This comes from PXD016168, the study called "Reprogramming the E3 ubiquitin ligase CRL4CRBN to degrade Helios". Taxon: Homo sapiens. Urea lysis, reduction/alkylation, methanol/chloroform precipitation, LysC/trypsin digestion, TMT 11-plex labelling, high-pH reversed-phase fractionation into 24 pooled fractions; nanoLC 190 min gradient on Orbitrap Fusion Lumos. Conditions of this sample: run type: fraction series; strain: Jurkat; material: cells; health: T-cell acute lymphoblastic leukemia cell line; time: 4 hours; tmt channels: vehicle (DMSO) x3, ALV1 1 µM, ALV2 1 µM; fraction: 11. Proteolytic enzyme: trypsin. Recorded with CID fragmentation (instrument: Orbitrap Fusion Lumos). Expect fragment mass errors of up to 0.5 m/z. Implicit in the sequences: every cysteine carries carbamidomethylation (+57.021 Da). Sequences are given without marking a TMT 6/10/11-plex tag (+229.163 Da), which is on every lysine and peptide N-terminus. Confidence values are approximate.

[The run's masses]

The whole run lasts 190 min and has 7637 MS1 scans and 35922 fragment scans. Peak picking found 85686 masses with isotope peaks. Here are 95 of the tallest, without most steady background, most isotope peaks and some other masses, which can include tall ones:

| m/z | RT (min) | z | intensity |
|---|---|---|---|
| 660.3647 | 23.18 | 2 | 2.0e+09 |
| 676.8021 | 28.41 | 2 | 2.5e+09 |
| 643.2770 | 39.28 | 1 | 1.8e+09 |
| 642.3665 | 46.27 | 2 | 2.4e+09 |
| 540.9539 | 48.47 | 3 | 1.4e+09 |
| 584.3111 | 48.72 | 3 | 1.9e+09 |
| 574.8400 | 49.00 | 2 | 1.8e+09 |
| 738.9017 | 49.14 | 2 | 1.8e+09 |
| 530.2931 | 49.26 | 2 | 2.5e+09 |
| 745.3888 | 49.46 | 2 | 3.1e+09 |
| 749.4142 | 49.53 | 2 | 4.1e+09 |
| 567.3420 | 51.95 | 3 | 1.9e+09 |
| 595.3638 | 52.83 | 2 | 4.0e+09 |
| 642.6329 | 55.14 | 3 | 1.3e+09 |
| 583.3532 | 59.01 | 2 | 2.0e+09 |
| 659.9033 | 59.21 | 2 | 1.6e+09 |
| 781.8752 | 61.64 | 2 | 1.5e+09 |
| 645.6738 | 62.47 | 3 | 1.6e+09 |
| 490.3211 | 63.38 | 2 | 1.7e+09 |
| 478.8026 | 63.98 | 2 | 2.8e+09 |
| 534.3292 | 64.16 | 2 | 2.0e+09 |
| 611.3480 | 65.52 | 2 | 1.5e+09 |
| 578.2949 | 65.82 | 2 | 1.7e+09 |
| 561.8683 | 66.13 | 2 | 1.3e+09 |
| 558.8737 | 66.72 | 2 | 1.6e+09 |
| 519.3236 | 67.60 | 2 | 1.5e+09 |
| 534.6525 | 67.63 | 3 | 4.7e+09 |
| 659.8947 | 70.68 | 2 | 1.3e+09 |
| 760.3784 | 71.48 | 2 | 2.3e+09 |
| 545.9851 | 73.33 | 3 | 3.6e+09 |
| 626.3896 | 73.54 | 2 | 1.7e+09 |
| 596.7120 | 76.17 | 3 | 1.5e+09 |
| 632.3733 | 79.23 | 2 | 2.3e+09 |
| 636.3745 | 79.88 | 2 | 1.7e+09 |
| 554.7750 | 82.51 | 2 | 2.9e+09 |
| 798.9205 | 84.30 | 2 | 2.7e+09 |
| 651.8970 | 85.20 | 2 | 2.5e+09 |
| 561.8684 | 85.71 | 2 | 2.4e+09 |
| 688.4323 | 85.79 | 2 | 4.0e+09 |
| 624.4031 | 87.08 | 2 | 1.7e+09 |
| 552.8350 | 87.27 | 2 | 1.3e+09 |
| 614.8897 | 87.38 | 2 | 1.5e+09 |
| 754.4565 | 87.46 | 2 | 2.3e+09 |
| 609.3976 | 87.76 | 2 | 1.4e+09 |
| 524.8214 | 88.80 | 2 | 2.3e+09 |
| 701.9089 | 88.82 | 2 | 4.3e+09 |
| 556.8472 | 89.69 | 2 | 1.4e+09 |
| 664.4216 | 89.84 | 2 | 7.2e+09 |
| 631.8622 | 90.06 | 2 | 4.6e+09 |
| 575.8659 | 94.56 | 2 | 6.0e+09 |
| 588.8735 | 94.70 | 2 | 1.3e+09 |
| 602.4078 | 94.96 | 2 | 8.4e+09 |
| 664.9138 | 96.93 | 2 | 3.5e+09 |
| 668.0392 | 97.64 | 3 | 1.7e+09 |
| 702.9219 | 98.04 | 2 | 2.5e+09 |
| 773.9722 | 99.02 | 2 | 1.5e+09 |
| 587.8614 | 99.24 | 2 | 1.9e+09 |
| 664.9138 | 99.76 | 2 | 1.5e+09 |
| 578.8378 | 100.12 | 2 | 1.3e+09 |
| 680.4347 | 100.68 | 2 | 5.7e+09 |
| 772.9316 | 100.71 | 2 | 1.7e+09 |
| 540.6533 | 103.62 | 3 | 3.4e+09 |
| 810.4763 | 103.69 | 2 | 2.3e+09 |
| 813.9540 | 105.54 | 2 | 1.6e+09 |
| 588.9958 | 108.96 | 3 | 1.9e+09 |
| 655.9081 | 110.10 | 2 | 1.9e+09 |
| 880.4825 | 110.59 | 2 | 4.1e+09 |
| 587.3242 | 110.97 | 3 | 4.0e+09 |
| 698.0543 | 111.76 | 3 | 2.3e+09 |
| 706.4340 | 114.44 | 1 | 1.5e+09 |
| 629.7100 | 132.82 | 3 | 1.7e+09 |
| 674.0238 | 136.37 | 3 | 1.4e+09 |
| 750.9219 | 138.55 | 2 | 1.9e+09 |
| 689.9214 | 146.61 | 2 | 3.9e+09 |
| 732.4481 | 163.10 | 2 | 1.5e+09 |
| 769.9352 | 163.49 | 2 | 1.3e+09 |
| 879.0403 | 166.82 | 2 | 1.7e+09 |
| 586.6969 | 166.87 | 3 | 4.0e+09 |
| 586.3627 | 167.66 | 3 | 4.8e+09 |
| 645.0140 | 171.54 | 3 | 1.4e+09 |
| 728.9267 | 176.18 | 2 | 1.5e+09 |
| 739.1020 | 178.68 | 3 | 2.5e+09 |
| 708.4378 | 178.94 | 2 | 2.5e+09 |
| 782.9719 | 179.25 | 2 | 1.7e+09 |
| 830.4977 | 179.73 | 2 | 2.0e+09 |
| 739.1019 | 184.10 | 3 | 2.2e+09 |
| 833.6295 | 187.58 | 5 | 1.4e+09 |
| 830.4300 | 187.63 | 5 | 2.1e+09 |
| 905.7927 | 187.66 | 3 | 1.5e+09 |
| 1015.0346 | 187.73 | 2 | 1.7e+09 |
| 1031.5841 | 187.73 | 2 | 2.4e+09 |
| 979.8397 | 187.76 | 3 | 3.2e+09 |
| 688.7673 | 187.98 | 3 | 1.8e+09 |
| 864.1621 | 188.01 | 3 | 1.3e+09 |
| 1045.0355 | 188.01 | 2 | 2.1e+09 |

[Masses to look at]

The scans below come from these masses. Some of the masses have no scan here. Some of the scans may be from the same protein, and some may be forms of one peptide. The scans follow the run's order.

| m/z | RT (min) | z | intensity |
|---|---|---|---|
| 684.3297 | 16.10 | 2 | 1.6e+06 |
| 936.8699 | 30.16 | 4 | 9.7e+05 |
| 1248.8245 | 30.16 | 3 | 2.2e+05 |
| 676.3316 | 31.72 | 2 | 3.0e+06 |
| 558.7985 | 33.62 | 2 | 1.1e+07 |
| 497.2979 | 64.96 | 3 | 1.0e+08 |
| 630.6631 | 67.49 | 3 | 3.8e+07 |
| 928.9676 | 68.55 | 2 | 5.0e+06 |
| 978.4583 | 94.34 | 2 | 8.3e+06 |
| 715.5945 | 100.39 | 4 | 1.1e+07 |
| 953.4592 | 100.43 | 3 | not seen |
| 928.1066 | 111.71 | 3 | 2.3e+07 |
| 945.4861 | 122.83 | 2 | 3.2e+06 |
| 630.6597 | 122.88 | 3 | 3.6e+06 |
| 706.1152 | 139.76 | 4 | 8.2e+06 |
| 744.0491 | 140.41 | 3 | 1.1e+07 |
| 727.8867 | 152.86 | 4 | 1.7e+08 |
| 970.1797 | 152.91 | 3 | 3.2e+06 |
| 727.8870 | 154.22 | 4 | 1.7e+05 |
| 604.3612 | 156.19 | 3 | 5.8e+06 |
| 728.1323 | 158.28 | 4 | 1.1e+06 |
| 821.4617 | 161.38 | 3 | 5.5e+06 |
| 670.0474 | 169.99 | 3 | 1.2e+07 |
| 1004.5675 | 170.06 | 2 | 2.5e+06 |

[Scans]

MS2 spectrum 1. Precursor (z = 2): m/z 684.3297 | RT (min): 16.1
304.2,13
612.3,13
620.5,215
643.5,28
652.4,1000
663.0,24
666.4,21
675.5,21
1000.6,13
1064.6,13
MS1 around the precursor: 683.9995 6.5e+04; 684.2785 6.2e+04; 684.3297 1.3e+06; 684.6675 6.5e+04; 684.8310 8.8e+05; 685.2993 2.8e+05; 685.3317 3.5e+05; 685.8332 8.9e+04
Marked peaks: y2 +ER 304.2, b7 1064.6, precursor-18^2+ 675.5
Rank 1: LNSM[Oxidation]PM[Oxidation]EER [low, 60%]

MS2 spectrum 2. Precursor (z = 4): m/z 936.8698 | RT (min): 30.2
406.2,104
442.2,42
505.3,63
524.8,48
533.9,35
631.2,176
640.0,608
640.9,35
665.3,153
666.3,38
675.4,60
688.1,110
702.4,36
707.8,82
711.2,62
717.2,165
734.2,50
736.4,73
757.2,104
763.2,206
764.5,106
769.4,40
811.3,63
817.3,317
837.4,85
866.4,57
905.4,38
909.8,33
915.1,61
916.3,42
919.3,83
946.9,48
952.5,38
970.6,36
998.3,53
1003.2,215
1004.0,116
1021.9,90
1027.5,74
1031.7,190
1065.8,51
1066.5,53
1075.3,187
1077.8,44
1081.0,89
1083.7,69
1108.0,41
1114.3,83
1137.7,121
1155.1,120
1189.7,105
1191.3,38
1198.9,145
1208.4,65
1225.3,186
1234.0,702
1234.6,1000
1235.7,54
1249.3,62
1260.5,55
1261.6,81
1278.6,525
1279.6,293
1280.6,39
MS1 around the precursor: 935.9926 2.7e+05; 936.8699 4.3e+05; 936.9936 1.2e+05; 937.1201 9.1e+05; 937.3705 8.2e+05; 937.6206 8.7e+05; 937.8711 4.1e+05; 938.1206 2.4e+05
Marked peaks: y3 +ACR 406.2, y4 +V 505.3, y5 +C 665.3, y6 +A 736.4, y7 +T 837.4, y8 +D 952.5, y9 +N 1066.5, y9^2+ 533.9, y11 +PD 1278.6, y11^2+ 640.0, y12^2+ +A 675.4, b6 919.3, b8 +EC 1208.4, b12^2+ 866.4, b14^2+ +CL 1003.2, b15^2+ +G 1031.7, b16^2+ +S 1075.3, b17^2+ +C 1155.1, b18^2+ +S 1198.9, b19^2+ +A 1234.0, y11-17 1261.6, y5 isotope 666.3, y11 isotope 1279.6
Rank 1: ACTENNECCHPECLGSCSAPDNDTACVACR [high, 99%]

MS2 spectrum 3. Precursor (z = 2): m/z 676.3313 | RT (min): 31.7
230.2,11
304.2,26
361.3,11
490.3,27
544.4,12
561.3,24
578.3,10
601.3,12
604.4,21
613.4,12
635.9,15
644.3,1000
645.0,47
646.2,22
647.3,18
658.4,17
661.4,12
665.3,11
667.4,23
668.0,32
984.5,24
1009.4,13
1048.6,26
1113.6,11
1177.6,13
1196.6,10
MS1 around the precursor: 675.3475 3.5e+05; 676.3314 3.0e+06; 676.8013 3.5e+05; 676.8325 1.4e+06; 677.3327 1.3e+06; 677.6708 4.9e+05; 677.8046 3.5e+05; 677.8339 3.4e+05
Marked peaks: y2 +ER 304.2, b3 +LNS 544.4, b7 1048.6, b8 +E 1177.6, y5-17 644.3, precursor-18^2+ 667.4
Rank 1: LNSM[Oxidation]PMEER [fairly high, 85%] or LNSMPM[Oxidation]EER [very low, 15%]

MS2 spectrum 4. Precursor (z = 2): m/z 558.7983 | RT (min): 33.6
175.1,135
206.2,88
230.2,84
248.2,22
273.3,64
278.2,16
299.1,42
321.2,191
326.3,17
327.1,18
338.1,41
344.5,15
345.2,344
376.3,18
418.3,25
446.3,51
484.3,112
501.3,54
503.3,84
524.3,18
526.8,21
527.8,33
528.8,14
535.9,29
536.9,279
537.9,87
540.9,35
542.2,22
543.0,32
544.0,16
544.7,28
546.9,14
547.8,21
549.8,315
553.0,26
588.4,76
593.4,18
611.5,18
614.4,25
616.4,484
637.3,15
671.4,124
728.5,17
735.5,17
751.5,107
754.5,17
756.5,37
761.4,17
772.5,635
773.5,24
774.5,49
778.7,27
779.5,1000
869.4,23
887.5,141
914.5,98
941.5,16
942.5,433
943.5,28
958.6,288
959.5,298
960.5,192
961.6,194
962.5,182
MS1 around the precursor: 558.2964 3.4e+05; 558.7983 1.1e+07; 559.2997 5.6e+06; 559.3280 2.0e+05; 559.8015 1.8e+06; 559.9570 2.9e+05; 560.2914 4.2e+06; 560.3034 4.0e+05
Marked peaks: y1 +R 175.1, y2 +Y 338.1, y3 +Y 501.3, y4 +L 614.4, y5 +G 671.4, y6 +T 772.5, b1 +D 345.2, b2 +T 446.3, b3 +G 503.3, b4 +L 616.4, b5 +Y 779.5, b6 +Y 942.5, y2-17 321.2, y3-17 484.3, b5-18 761.4, a2 418.3, a4 588.4, a5 751.5, a6 914.5, precursor-18^2+ 549.8, y6 isotope 773.5, b6 isotope 943.5
Rank 1: DTGLYYR [high, 99%]

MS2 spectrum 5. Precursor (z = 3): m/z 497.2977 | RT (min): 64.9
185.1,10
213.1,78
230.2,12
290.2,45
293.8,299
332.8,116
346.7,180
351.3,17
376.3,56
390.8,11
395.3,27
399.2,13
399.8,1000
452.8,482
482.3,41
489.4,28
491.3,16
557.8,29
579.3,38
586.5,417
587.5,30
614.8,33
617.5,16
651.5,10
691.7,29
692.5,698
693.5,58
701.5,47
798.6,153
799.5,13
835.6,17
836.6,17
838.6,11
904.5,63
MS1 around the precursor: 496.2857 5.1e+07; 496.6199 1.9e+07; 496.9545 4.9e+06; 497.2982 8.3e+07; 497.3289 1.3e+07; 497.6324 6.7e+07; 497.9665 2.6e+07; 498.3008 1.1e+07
Marked peaks: y1 +K 376.3, y2 +L 489.4, y3 +P 586.5, y3^2+ 293.8, y4 +D 701.5, y5 +P 798.6, y5^2+ 399.8, b2 +HD 482.3, b3 +P 579.3, b3^2+ 290.2, b4 +L 692.5, b4^2+ 346.7, b5^2+ +P 395.3, b6 +D 904.5, b6^2+ 452.8, b8^2+ +PL 557.8, y3 isotope 587.5, b4 isotope 693.5, y5 isotope 799.5
Rank 1: HDPLPDPLK [high, 99%]

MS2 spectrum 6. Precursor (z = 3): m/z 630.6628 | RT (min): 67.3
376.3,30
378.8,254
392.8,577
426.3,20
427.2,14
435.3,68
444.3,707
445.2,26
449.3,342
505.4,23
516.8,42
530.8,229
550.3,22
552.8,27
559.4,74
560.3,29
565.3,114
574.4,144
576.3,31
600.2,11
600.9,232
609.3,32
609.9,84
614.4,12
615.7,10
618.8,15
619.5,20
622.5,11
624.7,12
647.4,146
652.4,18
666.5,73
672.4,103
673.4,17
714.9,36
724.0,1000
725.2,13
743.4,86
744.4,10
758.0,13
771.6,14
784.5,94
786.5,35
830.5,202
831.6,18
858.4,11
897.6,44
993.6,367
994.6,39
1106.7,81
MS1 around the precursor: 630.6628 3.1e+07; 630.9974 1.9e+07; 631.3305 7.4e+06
Marked peaks: y4 444.3, y5 +D 559.4, y6 +L 672.4, y7 +A 743.4, y8 +S 830.5, y9 +Y 993.6, y10 +I 1106.7, b3 +VSC 576.3, b4 +A 647.4, b5 +H 784.5, b5^2+ 392.8, b6 +I 897.6, b6^2+ 449.3, b7^2+ +Y 530.8, b8^2+ +S 574.4, b9^2+ +A 609.9, b10^2+ +L 666.5, b11^2+ +D 724.0, y4-18 426.3, b8-18^2+ 565.3, b9-18^2+ 600.9, b11-18^2+ 714.9, y4 isotope 445.2, y5 isotope 560.3, y6 isotope 673.4, y7 isotope 744.4, y8 isotope 831.6, y9 isotope 994.6
Rank 1: VSCAHIYSALDPTAR [high, 99%]

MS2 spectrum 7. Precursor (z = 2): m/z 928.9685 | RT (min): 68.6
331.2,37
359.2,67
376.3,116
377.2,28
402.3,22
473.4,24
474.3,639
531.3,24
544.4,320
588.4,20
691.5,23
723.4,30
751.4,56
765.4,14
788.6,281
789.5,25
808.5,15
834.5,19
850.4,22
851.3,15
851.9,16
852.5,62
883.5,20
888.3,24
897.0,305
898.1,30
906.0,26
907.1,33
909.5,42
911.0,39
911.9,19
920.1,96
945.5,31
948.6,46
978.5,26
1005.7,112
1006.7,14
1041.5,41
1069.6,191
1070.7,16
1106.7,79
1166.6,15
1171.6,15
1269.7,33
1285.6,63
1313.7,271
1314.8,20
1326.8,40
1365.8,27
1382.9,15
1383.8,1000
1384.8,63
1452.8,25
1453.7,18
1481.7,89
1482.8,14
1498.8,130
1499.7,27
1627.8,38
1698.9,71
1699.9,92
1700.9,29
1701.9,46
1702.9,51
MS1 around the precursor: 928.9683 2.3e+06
Marked peaks: y1 +K 376.3, y3 +PA 544.4, y4 +F 691.5, y5 +P 788.6, y6 +C 948.6, y7 +G 1005.7, y8 +T 1106.7, y9 +Y 1269.7, y10 +G 1326.8, y11 +G 1383.8, y12 +N[Deamidated] 1498.8, b1 +E 359.2, b2 +N[Deamidated] 474.3, b3 +G 531.3, b4 +G 588.4, b5 +Y 751.4, b6 +T 852.5, b7 +G 909.5, b8 +C 1069.6, b9 +P 1166.6, b10 +F 1313.7, b12 +PA 1481.7, y11-18 1365.8, b6-18 834.5, a1 331.2, a5 723.4, a8 1041.5, a10 1285.6, precursor-18^2+ 920.1, y1 isotope 377.2, y5 isotope 789.5, y7 isotope 1006.7, b8 isotope 1070.7, b10 isotope 1314.8, y11 isotope 1384.8, b12 isotope 1482.8, y12 isotope 1499.7
Rank 1: EN[Deamidated]GGYTGCPFPAK [fairly high, 95%]

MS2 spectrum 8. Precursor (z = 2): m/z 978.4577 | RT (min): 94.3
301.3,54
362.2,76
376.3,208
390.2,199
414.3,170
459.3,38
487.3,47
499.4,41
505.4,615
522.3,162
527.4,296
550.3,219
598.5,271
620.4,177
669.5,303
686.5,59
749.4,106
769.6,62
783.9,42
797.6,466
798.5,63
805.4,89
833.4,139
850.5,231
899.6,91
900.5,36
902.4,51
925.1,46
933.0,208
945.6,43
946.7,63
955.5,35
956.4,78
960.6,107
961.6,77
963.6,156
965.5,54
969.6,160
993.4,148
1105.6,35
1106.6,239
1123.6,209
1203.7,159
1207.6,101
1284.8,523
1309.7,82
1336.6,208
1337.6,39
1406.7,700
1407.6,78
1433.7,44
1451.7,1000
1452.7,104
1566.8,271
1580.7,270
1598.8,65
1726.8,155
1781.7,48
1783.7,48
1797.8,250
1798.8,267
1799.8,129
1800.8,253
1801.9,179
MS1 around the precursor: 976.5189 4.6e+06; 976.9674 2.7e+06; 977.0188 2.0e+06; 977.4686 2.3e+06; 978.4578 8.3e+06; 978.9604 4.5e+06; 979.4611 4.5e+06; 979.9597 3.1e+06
Marked peaks: y1 +K 376.3, y2 +E 505.4, y3 +D 620.4, y4 +E 749.4, y5 +T 850.5, y6 +L 963.6, y7 +C 1123.6, y8 +W 1309.7, y9 +P 1406.7, y10 +C 1566.8, y10^2+ 783.9, b1 +C 390.2, b2 +C 550.3, b4 +PW 833.4, b5 +C 993.4, b7 +LT 1207.6, b8 +E 1336.6, b9 +D 1451.7, b10 +E 1580.7, y2-18 487.3, y6-18 945.6, y7-18 1105.6, b9-18 1433.7, a1 362.2, a2 522.3, a4 805.4, a5 965.5, b6 or y7-17 1106.6, precursor-18^2+ 969.6, b8 isotope 1337.6, y9 isotope 1407.6, b9 isotope 1452.7
Rank 1: CCPWCLTEDEK [high, 99%]

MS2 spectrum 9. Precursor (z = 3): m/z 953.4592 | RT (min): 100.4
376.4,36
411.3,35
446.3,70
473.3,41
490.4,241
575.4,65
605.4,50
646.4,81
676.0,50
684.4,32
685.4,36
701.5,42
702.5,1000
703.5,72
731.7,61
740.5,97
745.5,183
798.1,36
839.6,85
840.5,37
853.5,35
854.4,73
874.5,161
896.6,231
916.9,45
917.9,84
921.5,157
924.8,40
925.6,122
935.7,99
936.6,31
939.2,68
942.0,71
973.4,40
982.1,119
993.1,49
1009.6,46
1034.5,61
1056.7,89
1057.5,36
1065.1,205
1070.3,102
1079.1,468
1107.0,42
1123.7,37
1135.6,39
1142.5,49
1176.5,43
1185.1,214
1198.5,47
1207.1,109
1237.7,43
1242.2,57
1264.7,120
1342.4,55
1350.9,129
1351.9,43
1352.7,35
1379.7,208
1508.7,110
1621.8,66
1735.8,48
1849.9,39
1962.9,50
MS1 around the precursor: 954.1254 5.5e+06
Marked peaks: y1 +K 376.4, y2 +N 490.4, y3 +D 605.4, y4 +P 702.5, y5 +H 839.6, y6 +G 896.6, y7 +L 1009.6, y8 +N 1123.7, y9 +N 1237.7, y10 +L 1350.9, y10^2+ 676.0, y11^2+ +E 740.5, y12^2+ +D 798.1, y15^2+ +CTE 993.1, y17^2+ +VE 1107.0, y18^2+ +A 1142.5, y19^2+ +E 1207.1, b2 +TD 446.3, b3 +E 575.4, b4 +A 646.4, b5 +V 745.5, b6 +E 874.5, b7 +C 1034.5, b8 +T 1135.6, b10 +ED 1379.7, b11 +E 1508.7, b12 +L 1621.8, b13 +N 1735.8, b14 +N 1849.9, b14^2+ 925.6, b15 +L 1962.9, b15^2+ 982.1, b17^2+ +GH 1079.1, b19^2+ +PD 1185.1, b20^2+ +N 1242.2, y2-17 473.3, y4-18 684.4, y4-17 685.4, y13-18^2+ 853.5, b17-18^2+ 1070.3, b9 or y20^2+ 1264.7, y4 isotope 703.5, y5 isotope 840.5, y10 isotope 1351.9
Rank 1: TDEAVECTEDELNNLGHPDNK [high, 99%]

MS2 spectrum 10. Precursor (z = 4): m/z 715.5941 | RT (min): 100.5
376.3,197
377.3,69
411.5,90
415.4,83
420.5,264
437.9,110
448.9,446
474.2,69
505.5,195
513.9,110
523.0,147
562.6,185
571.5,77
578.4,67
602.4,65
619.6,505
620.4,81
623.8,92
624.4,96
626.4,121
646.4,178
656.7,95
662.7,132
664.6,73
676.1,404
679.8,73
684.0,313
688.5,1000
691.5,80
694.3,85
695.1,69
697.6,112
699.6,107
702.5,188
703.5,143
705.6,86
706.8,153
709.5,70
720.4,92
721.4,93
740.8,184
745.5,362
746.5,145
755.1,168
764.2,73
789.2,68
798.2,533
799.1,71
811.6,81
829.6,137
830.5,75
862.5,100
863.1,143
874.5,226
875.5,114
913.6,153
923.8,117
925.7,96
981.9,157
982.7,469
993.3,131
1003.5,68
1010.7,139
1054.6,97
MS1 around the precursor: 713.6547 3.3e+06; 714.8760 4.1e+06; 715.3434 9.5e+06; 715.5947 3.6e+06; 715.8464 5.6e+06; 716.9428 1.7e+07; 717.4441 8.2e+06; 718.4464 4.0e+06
Marked peaks: y1 +K 376.3, y4 +PDN 702.5, y5^2+ +H 420.5, y6^2+ +G 448.9, y7^2+ +L 505.5, y8^2+ +N 562.6, y9^2+ +N 619.6, y10^2+ +L 676.1, y12^2+ +DE 798.2, y13^2+ +E 862.5, y15^2+ +CT 993.3, b4 646.4, b5 +V 745.5, b6 +E 874.5, b11^2+ 755.1, b12^2+ +L 811.6, b14^2+ +NN 925.7, b16^2+ +LG 1010.7, y1 isotope 377.3, b5 isotope 746.5, b6 isotope 875.5
Rank 1: TDEAVECTEDELNNLGHPDNK at M+1 [fairly high, 85%] or TDEAVECTEDELNN[Deamidated]LGHPDNK [very low, 5%] or TDEAVECTEDELN[Deamidated]NLGHPDNK [very low, 5%]

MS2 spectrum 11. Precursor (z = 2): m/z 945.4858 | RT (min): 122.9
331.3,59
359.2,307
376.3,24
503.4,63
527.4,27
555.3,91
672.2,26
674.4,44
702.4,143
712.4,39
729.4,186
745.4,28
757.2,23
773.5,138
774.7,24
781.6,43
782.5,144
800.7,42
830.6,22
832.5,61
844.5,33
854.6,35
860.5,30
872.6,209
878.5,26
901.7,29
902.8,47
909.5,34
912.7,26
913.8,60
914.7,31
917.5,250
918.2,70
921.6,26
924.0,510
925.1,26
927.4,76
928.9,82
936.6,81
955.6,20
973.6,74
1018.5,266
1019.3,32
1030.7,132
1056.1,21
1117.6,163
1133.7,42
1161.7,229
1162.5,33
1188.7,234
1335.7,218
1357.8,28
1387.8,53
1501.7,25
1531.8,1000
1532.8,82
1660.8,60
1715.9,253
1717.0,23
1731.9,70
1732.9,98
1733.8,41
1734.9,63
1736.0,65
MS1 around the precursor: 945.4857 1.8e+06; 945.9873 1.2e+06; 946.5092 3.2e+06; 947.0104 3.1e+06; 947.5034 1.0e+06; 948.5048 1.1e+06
Marked peaks: y4 503.4, y6 +PE 729.4, y7 +M 860.5, y8 +G 917.5, y9 +T 1018.5, y10 +V 1117.6, y11 +A 1188.7, y12 +F 1335.7, y14 +PV 1531.8, b1 +E 359.2, b3 +PV 555.3, b4 +F 702.4, b5 +A 773.5, b6 +V 872.6, b7 +T 973.6, b8 +G 1030.7, b9 +M 1161.7, b11 +PE 1387.8, b12 +N 1501.7, b14 +VD 1715.9, y6-17 712.4, b6-18 854.6, b7-18 955.6, a1 331.3, a3 527.4, a4 674.4, a5 745.4, a6 844.5, a9 1133.7, precursor-18^2+ 936.6, b5 isotope 774.7, b9 isotope 1162.5, y14 isotope 1532.8, b14 isotope 1717.0
Rank 1: EPVFAVTGMPENVDR [high, 99%]

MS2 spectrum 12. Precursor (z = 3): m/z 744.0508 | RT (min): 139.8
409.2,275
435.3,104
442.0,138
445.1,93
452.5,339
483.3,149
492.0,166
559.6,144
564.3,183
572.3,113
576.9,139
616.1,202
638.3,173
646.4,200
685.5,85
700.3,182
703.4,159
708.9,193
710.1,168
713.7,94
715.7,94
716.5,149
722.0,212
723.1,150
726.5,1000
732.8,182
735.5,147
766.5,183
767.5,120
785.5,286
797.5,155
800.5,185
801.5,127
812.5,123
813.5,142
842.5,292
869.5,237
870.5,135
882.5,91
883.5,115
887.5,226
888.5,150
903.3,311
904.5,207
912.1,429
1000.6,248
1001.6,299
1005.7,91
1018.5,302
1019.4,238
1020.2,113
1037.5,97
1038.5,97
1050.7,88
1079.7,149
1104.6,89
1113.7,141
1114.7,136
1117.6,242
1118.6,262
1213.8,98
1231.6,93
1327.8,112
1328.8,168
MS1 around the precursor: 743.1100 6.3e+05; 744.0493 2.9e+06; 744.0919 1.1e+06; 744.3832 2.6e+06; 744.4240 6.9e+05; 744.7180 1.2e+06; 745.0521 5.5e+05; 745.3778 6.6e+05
Marked peaks: y3 +SFR 409.2, y5 +ND 638.3, y6 +Q 766.5, y7 +H 903.3, y7^2+ 452.5, y8 +D 1018.5, y9 +V 1117.6, y9^2+ 559.6, y10^2+ +I 616.1, b3 +DIN 572.3, b4 +L 685.5, b5 +D 800.5, b6 +S 887.5, b7 +I 1000.6, b8 +I 1113.7, b10 +VD 1327.8, b6-18 869.5, b6-18 isotope 870.5, b6 isotope 888.5, y7 isotope 904.5, y8 isotope 1019.4
Rank 1: DINLDSIIVDHQNDSFR [high, 99%]

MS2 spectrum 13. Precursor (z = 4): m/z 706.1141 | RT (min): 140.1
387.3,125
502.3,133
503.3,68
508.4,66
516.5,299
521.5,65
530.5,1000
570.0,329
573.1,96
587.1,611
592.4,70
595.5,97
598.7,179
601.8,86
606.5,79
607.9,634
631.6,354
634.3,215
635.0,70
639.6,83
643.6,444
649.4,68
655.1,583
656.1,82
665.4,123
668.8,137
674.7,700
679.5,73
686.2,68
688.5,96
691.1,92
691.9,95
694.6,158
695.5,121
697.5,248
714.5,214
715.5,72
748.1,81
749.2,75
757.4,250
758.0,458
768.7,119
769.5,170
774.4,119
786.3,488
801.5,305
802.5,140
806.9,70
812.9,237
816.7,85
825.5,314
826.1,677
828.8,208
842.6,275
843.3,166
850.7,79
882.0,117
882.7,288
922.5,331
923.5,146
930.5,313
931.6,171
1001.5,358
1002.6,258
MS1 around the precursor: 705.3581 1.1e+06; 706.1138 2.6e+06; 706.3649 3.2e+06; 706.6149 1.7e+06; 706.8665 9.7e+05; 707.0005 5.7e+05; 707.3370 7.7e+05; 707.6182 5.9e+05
Marked peaks: y3 +LVR 387.3, y4 +D 502.3, y6 +PD 714.5, y7 +S 801.5, y8 +E 930.5, y9 +A 1001.5, y10^2+ +H 570.0, y12^2+ +GL 655.1, y15^2+ +IID 825.5, y16^2+ +I 882.0, b3 +NFT 592.4, b4 +S 679.5, b7 +AGD 922.5, b8^2+ +H 530.5, b9^2+ +I 587.1, b10^2+ +I 643.6, b12^2+ +ID 757.4, b13^2+ +G 786.3, b14^2+ +L 842.6, b15^3+ +H 607.9, b16^3+ +A 631.6, b17^3+ +E 674.7, y6 isotope 715.5, y7 isotope 802.5, b7 isotope 923.5, y8 isotope 931.6, y9 isotope 1002.6
Rank 1: NFTSAGDHIIIDGLHAESPDDLVR [high, 99%]

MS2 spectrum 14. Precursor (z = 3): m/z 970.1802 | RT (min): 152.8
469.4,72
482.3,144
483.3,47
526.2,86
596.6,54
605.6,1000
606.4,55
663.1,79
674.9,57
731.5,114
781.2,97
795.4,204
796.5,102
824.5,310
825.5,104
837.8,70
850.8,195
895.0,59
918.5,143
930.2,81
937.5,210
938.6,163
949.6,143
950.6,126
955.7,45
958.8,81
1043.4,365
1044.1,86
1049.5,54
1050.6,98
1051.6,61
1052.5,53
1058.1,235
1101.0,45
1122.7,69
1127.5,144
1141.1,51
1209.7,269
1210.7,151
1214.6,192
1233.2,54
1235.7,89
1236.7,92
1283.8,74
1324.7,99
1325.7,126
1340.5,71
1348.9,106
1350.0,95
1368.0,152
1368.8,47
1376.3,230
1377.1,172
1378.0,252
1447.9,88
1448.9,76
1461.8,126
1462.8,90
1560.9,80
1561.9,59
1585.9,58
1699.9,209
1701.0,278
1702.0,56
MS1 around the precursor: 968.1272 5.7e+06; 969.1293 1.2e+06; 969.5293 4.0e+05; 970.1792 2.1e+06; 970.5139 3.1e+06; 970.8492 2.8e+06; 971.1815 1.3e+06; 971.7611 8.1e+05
Marked peaks: y4 482.3, y7 +PSE 795.4, y9 +GK 1209.7, y9^2+ 605.6, y10 +D 1324.7, y10^2+ 663.1, y11 +H 1461.8, y11^2+ 731.5, y12 +V 1560.9, y12^2+ 781.2, y13^2+ +I 837.8, y15^2+ +AN 930.2, y17^2+ +LI 1043.4, b5 824.5, b6 +L 937.5, b6^2+ 469.4, b7 +I 1050.6, b9 +AN 1235.7, b10 +I 1348.9, b10^2+ 674.9, b11 +V 1447.9, b13 +HD 1699.9, b13^2+ 850.8, b15^2+ +GK 1058.1, b18^2+ +PSE 1214.6, b21^2+ +GSY 1368.0, y4 isotope 483.3, b5 isotope 825.5, b7 isotope 1051.6, y9 isotope 1210.7, b10 isotope 1350.0, b11 isotope 1448.9, y11 isotope 1462.8, y12 isotope 1561.9
Rank 1: NTTYDLIANIVHDGKPSEGSYR [high, 99%]

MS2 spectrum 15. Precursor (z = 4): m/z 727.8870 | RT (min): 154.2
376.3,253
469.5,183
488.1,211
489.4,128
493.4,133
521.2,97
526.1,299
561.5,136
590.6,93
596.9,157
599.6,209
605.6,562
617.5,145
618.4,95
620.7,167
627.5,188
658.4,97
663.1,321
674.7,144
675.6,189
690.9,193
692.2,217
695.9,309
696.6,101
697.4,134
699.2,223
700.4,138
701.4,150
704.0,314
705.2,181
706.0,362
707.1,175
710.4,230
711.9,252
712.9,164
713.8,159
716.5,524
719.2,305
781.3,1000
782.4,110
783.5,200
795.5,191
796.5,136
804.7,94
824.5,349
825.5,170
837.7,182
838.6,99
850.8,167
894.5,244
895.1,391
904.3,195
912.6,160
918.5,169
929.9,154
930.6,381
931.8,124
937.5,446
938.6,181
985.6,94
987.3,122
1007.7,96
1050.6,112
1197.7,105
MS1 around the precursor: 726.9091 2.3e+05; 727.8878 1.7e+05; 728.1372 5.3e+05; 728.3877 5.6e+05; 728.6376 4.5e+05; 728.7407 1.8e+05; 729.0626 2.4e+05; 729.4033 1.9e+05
The same neutral mass as scan 14, in a different charge state. Shared peaks include scan 14's b6, b7, b13^2+, y7, y9^2+, y10^2+, y12^2+ and y13^2+.
Marked peaks: y7 795.5, y9^2+ +GK 605.6, y10^2+ +D 663.1, y12^2+ +VH 781.3, y12^3+ 521.2, y13^2+ +I 837.7, y14^2+ +N 894.5, y15^3+ +A 620.7, y16^3+ +I 658.4, y17^3+ +L 695.9, b5 824.5, b6 +L 937.5, b7 +I 1050.6, b13^2+ 850.8, b5 isotope 825.5, b6 isotope 938.6
Rank 1: NTTYDLIANIVHDGKPSEGSYR [high, 99%]

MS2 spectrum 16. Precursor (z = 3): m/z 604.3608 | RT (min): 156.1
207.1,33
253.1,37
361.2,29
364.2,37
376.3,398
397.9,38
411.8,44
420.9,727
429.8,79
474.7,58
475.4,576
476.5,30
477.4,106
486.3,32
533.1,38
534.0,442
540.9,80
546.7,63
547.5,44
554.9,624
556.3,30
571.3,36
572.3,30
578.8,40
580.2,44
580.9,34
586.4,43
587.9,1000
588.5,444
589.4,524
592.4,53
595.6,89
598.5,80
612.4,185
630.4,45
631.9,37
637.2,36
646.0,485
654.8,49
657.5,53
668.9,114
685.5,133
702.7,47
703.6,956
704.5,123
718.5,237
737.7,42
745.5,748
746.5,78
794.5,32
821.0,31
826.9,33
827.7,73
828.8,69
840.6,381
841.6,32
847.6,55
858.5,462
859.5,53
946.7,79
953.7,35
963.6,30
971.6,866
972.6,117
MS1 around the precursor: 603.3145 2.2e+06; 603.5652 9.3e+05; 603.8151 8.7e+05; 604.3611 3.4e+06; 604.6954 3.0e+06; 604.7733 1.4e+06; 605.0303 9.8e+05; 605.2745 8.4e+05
Marked peaks: y1 +K 376.3, y2 +V 475.4, y3 +I 588.5, y4 +S[Formyl] 703.6, y5 +H 840.6, y7^2+ +IL 534.0, b4 630.4, b5 +D 745.5, b6 +I 858.5, b6^2+ 429.8, b7 +L 971.6, b7^2+ 486.3, b8^2+ +H 554.9, b10^2+ +S[Formyl]I 668.9, y4-18 685.5, y5^2+ or b6-18^2+ 420.9, y6^2+ or b7-18^2+ 477.4, b9^2+ or b4-18 612.4, precursor-18^3+ 598.5, y2 isotope 476.5, y4 isotope 704.5, b5 isotope 746.5, y5 isotope 841.6, b6 isotope 859.5, b7 isotope 972.6
Rank 1: EASIDILHS[Formyl]IVK [fairly high, 90%]

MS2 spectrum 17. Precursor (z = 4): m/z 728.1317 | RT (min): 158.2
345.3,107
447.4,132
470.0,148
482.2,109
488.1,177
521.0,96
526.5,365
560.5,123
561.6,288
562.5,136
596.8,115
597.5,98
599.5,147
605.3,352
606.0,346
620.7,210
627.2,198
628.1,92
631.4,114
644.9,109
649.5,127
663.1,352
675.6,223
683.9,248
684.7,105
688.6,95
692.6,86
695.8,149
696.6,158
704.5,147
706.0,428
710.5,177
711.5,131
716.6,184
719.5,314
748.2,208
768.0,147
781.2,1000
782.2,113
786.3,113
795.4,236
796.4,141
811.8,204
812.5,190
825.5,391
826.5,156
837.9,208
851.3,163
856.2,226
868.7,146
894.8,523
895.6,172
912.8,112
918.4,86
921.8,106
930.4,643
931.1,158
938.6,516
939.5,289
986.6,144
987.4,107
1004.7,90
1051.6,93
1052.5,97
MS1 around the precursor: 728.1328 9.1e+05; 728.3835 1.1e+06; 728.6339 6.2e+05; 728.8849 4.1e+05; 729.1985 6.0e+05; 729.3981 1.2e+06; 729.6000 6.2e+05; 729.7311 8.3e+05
Relative to scan 15, the neutral mass is about 0.98 Da heavier. Recurring here: scan 15's y7, y9^2+, y10^2+, y12^2+, y13^2+ and y14^2+.
Marked peaks: y4 482.2, y7 +PSE 795.4, y9^2+ +GK 605.3, y10^2+ +D 663.1, y12^2+ +VH 781.2, y13^2+ +I 837.9, y14^2+ +N 894.8, y15^2+ +A 930.4, y16^2+ +I 986.6, b1 +N[Deamidated] 345.3, b4 +TTY 710.5, b5 +D 825.5, b6 +L 938.6, b7 +I 1051.6, b7^2+ 526.5, b13^2+ 851.3, b15^3+ +GK 706.0, y7 isotope 796.4, b5 isotope 826.5, b6 isotope 939.5
Rank 1: N[Deamidated]TTYDLIANIVHDGKPSEGSYR [fairly high, 95%]

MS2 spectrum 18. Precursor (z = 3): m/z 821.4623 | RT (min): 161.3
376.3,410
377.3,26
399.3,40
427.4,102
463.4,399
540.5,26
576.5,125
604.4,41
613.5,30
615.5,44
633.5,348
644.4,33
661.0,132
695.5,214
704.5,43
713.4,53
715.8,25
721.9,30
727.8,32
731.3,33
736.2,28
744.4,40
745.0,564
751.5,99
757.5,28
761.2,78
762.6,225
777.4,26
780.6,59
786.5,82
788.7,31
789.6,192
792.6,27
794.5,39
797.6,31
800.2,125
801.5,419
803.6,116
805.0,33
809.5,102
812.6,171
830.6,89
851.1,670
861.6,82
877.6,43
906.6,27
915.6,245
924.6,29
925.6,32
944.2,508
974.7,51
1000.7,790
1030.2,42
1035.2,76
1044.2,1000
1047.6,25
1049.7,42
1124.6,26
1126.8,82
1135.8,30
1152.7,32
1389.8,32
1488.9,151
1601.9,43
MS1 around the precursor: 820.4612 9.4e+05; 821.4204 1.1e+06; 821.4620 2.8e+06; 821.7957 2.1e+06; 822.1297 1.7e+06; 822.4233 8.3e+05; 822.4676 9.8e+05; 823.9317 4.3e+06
Marked peaks: y1 +K 376.3, y2 +S 463.4, y3 +L 576.5, y4 +G 633.5, y5 +E 762.6, y6 +V 861.6, y7 +L 974.7, y12^2+ 788.7, b4 644.4, b5 +S 731.3, b6 +V 830.6, b8 +GC 1047.6, b11 +TQL 1389.8, b11^2+ 695.5, b12 +V 1488.9, b12^2+ 745.0, b13 +L 1601.9, b13^2+ 801.5, b14^2+ +V 851.1, b15^2+ +E 915.6, b16^2+ +G 944.2, b17^2+ +L 1000.7, b18^2+ +S 1044.2, y4-18 615.5, b5-18 713.4, b6-18 812.6, b13-18^2+ 792.6, b15-18^2+ 906.6, b18-18^2+ 1035.2, y1 isotope 377.3
Rank 1: ANQTSVGCTQLVLVEGLSK [high, 99%]

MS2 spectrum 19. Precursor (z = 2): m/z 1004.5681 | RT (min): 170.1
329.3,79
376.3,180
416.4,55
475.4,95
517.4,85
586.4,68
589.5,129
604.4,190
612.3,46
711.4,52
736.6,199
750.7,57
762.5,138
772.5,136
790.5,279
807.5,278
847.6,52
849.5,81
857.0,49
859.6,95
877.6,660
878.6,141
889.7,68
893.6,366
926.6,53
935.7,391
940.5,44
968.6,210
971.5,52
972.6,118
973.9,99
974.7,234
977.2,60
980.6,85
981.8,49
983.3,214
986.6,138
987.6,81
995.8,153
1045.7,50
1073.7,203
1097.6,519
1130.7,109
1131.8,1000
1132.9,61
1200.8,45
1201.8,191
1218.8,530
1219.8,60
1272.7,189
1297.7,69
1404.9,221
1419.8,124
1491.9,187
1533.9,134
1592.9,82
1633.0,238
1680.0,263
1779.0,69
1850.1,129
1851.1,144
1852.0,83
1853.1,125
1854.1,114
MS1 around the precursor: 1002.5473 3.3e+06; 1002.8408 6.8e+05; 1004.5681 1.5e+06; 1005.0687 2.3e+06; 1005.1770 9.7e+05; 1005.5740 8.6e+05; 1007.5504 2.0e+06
Marked peaks: y1 +K 376.3, y2 +V 475.4, y3 +N 589.5, y4 +F 736.6, y5 +A 807.5, y6 +A 878.6, y7 +G 935.7, y9 +PV 1131.8, y10 +S 1218.8, y11 +W 1404.9, y12 +S 1491.9, y13 +T 1592.9, y14 +S 1680.0, b1 +V 329.3, b2 +S 416.4, b3 +T 517.4, b4 +S 604.4, b5 +W 790.5, b6 +S 877.6, b7 +P 974.7, b8 +V 1073.7, b9 +G 1130.7, b11 +AA 1272.7, b12 +F 1419.8, b13 +N 1533.9, b14 +V 1633.0, y10-18 1200.8, b4-18 586.4, b5-18 772.5, b6-18 859.6, a5 762.5, a6 849.5, a8 1045.7, b10 or y10-17 1201.8, precursor-18^2+ 995.8, y9 isotope 1132.9, y10 isotope 1219.8
Rank 1: VSTSWSPVGAAFNVK [high, 99%]

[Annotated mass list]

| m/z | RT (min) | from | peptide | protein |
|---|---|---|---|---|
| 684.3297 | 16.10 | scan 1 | LNSM[Oxidation]PM[Oxidation]EER (uncertain) | SDAD1, if the peptide is right |
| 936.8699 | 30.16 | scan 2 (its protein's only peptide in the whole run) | ACTENNECCHPECLGSCSAPDNDTACVACR | IGF1R (rests on one peptide) |
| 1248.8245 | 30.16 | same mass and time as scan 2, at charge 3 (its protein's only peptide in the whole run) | ACTENNECCHPECLGSCSAPDNDTACVACR | IGF1R (rests on one peptide) |
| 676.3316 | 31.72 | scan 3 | LNSM[Oxidation]PMEER (site uncertain) | SDAD1 |
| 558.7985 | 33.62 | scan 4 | DTGLYYR | CYB5R4 |
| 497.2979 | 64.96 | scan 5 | HDPLPDPLK | MAP1S |
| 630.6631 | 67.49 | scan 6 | VSCAHIYSALDPTAR | DDX54 |
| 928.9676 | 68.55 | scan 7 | EN[Deamidated]GGYTGCPFPAK | MOV10 |
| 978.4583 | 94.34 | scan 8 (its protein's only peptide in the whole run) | CCPWCLTEDEK | GNA15 (rests on one peptide) |
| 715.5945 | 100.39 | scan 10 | TDEAVECTEDELNNLGHPDNK at M+1 | MALT1 |
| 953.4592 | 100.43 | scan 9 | TDEAVECTEDELNNLGHPDNK | MALT1 |
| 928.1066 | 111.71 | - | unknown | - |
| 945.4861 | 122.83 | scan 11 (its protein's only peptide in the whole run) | EPVFAVTGMPENVDR | MEX3D (rests on one peptide) |
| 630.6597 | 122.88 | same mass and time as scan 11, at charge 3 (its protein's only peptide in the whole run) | EPVFAVTGMPENVDR | MEX3D (rests on one peptide) |
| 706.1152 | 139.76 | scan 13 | NFTSAGDHIIIDGLHAESPDDLVR | MIPEP |
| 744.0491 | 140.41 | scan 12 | DINLDSIIVDHQNDSFR | CYB5R4 |
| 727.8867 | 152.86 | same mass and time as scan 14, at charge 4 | NTTYDLIANIVHDGKPSEGSYR | USP39 |
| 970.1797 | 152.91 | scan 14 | NTTYDLIANIVHDGKPSEGSYR | USP39 |
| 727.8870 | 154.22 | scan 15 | NTTYDLIANIVHDGKPSEGSYR | USP39 |
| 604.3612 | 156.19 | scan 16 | EASIDILHS[Formyl]IVK | PSMD11 |
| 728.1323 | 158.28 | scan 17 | N[Deamidated]TTYDLIANIVHDGKPSEGSYR | USP39 |
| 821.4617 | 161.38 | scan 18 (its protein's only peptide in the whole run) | ANQTSVGCTQLVLVEGLSK | CDK5RAP1 (rests on one peptide) |
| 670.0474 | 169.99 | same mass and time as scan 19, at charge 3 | VSTSWSPVGAAFNVK | MIPEP |
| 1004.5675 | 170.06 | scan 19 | VSTSWSPVGAAFNVK | MIPEP |

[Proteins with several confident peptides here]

- Scans 4 and 12: 2 peptides of Cytochrome b5 reductase 4 (CYB5R4, Q7L1T6). These scans cover residues 189-205 and 270-276 of its 521 residues.
- Scans 13 and 19: 2 peptides of Mitochondrial intermediate peptidase (MIPEP, Q99797). These scans cover residues 36-50 and 241-264 of its 713 residues.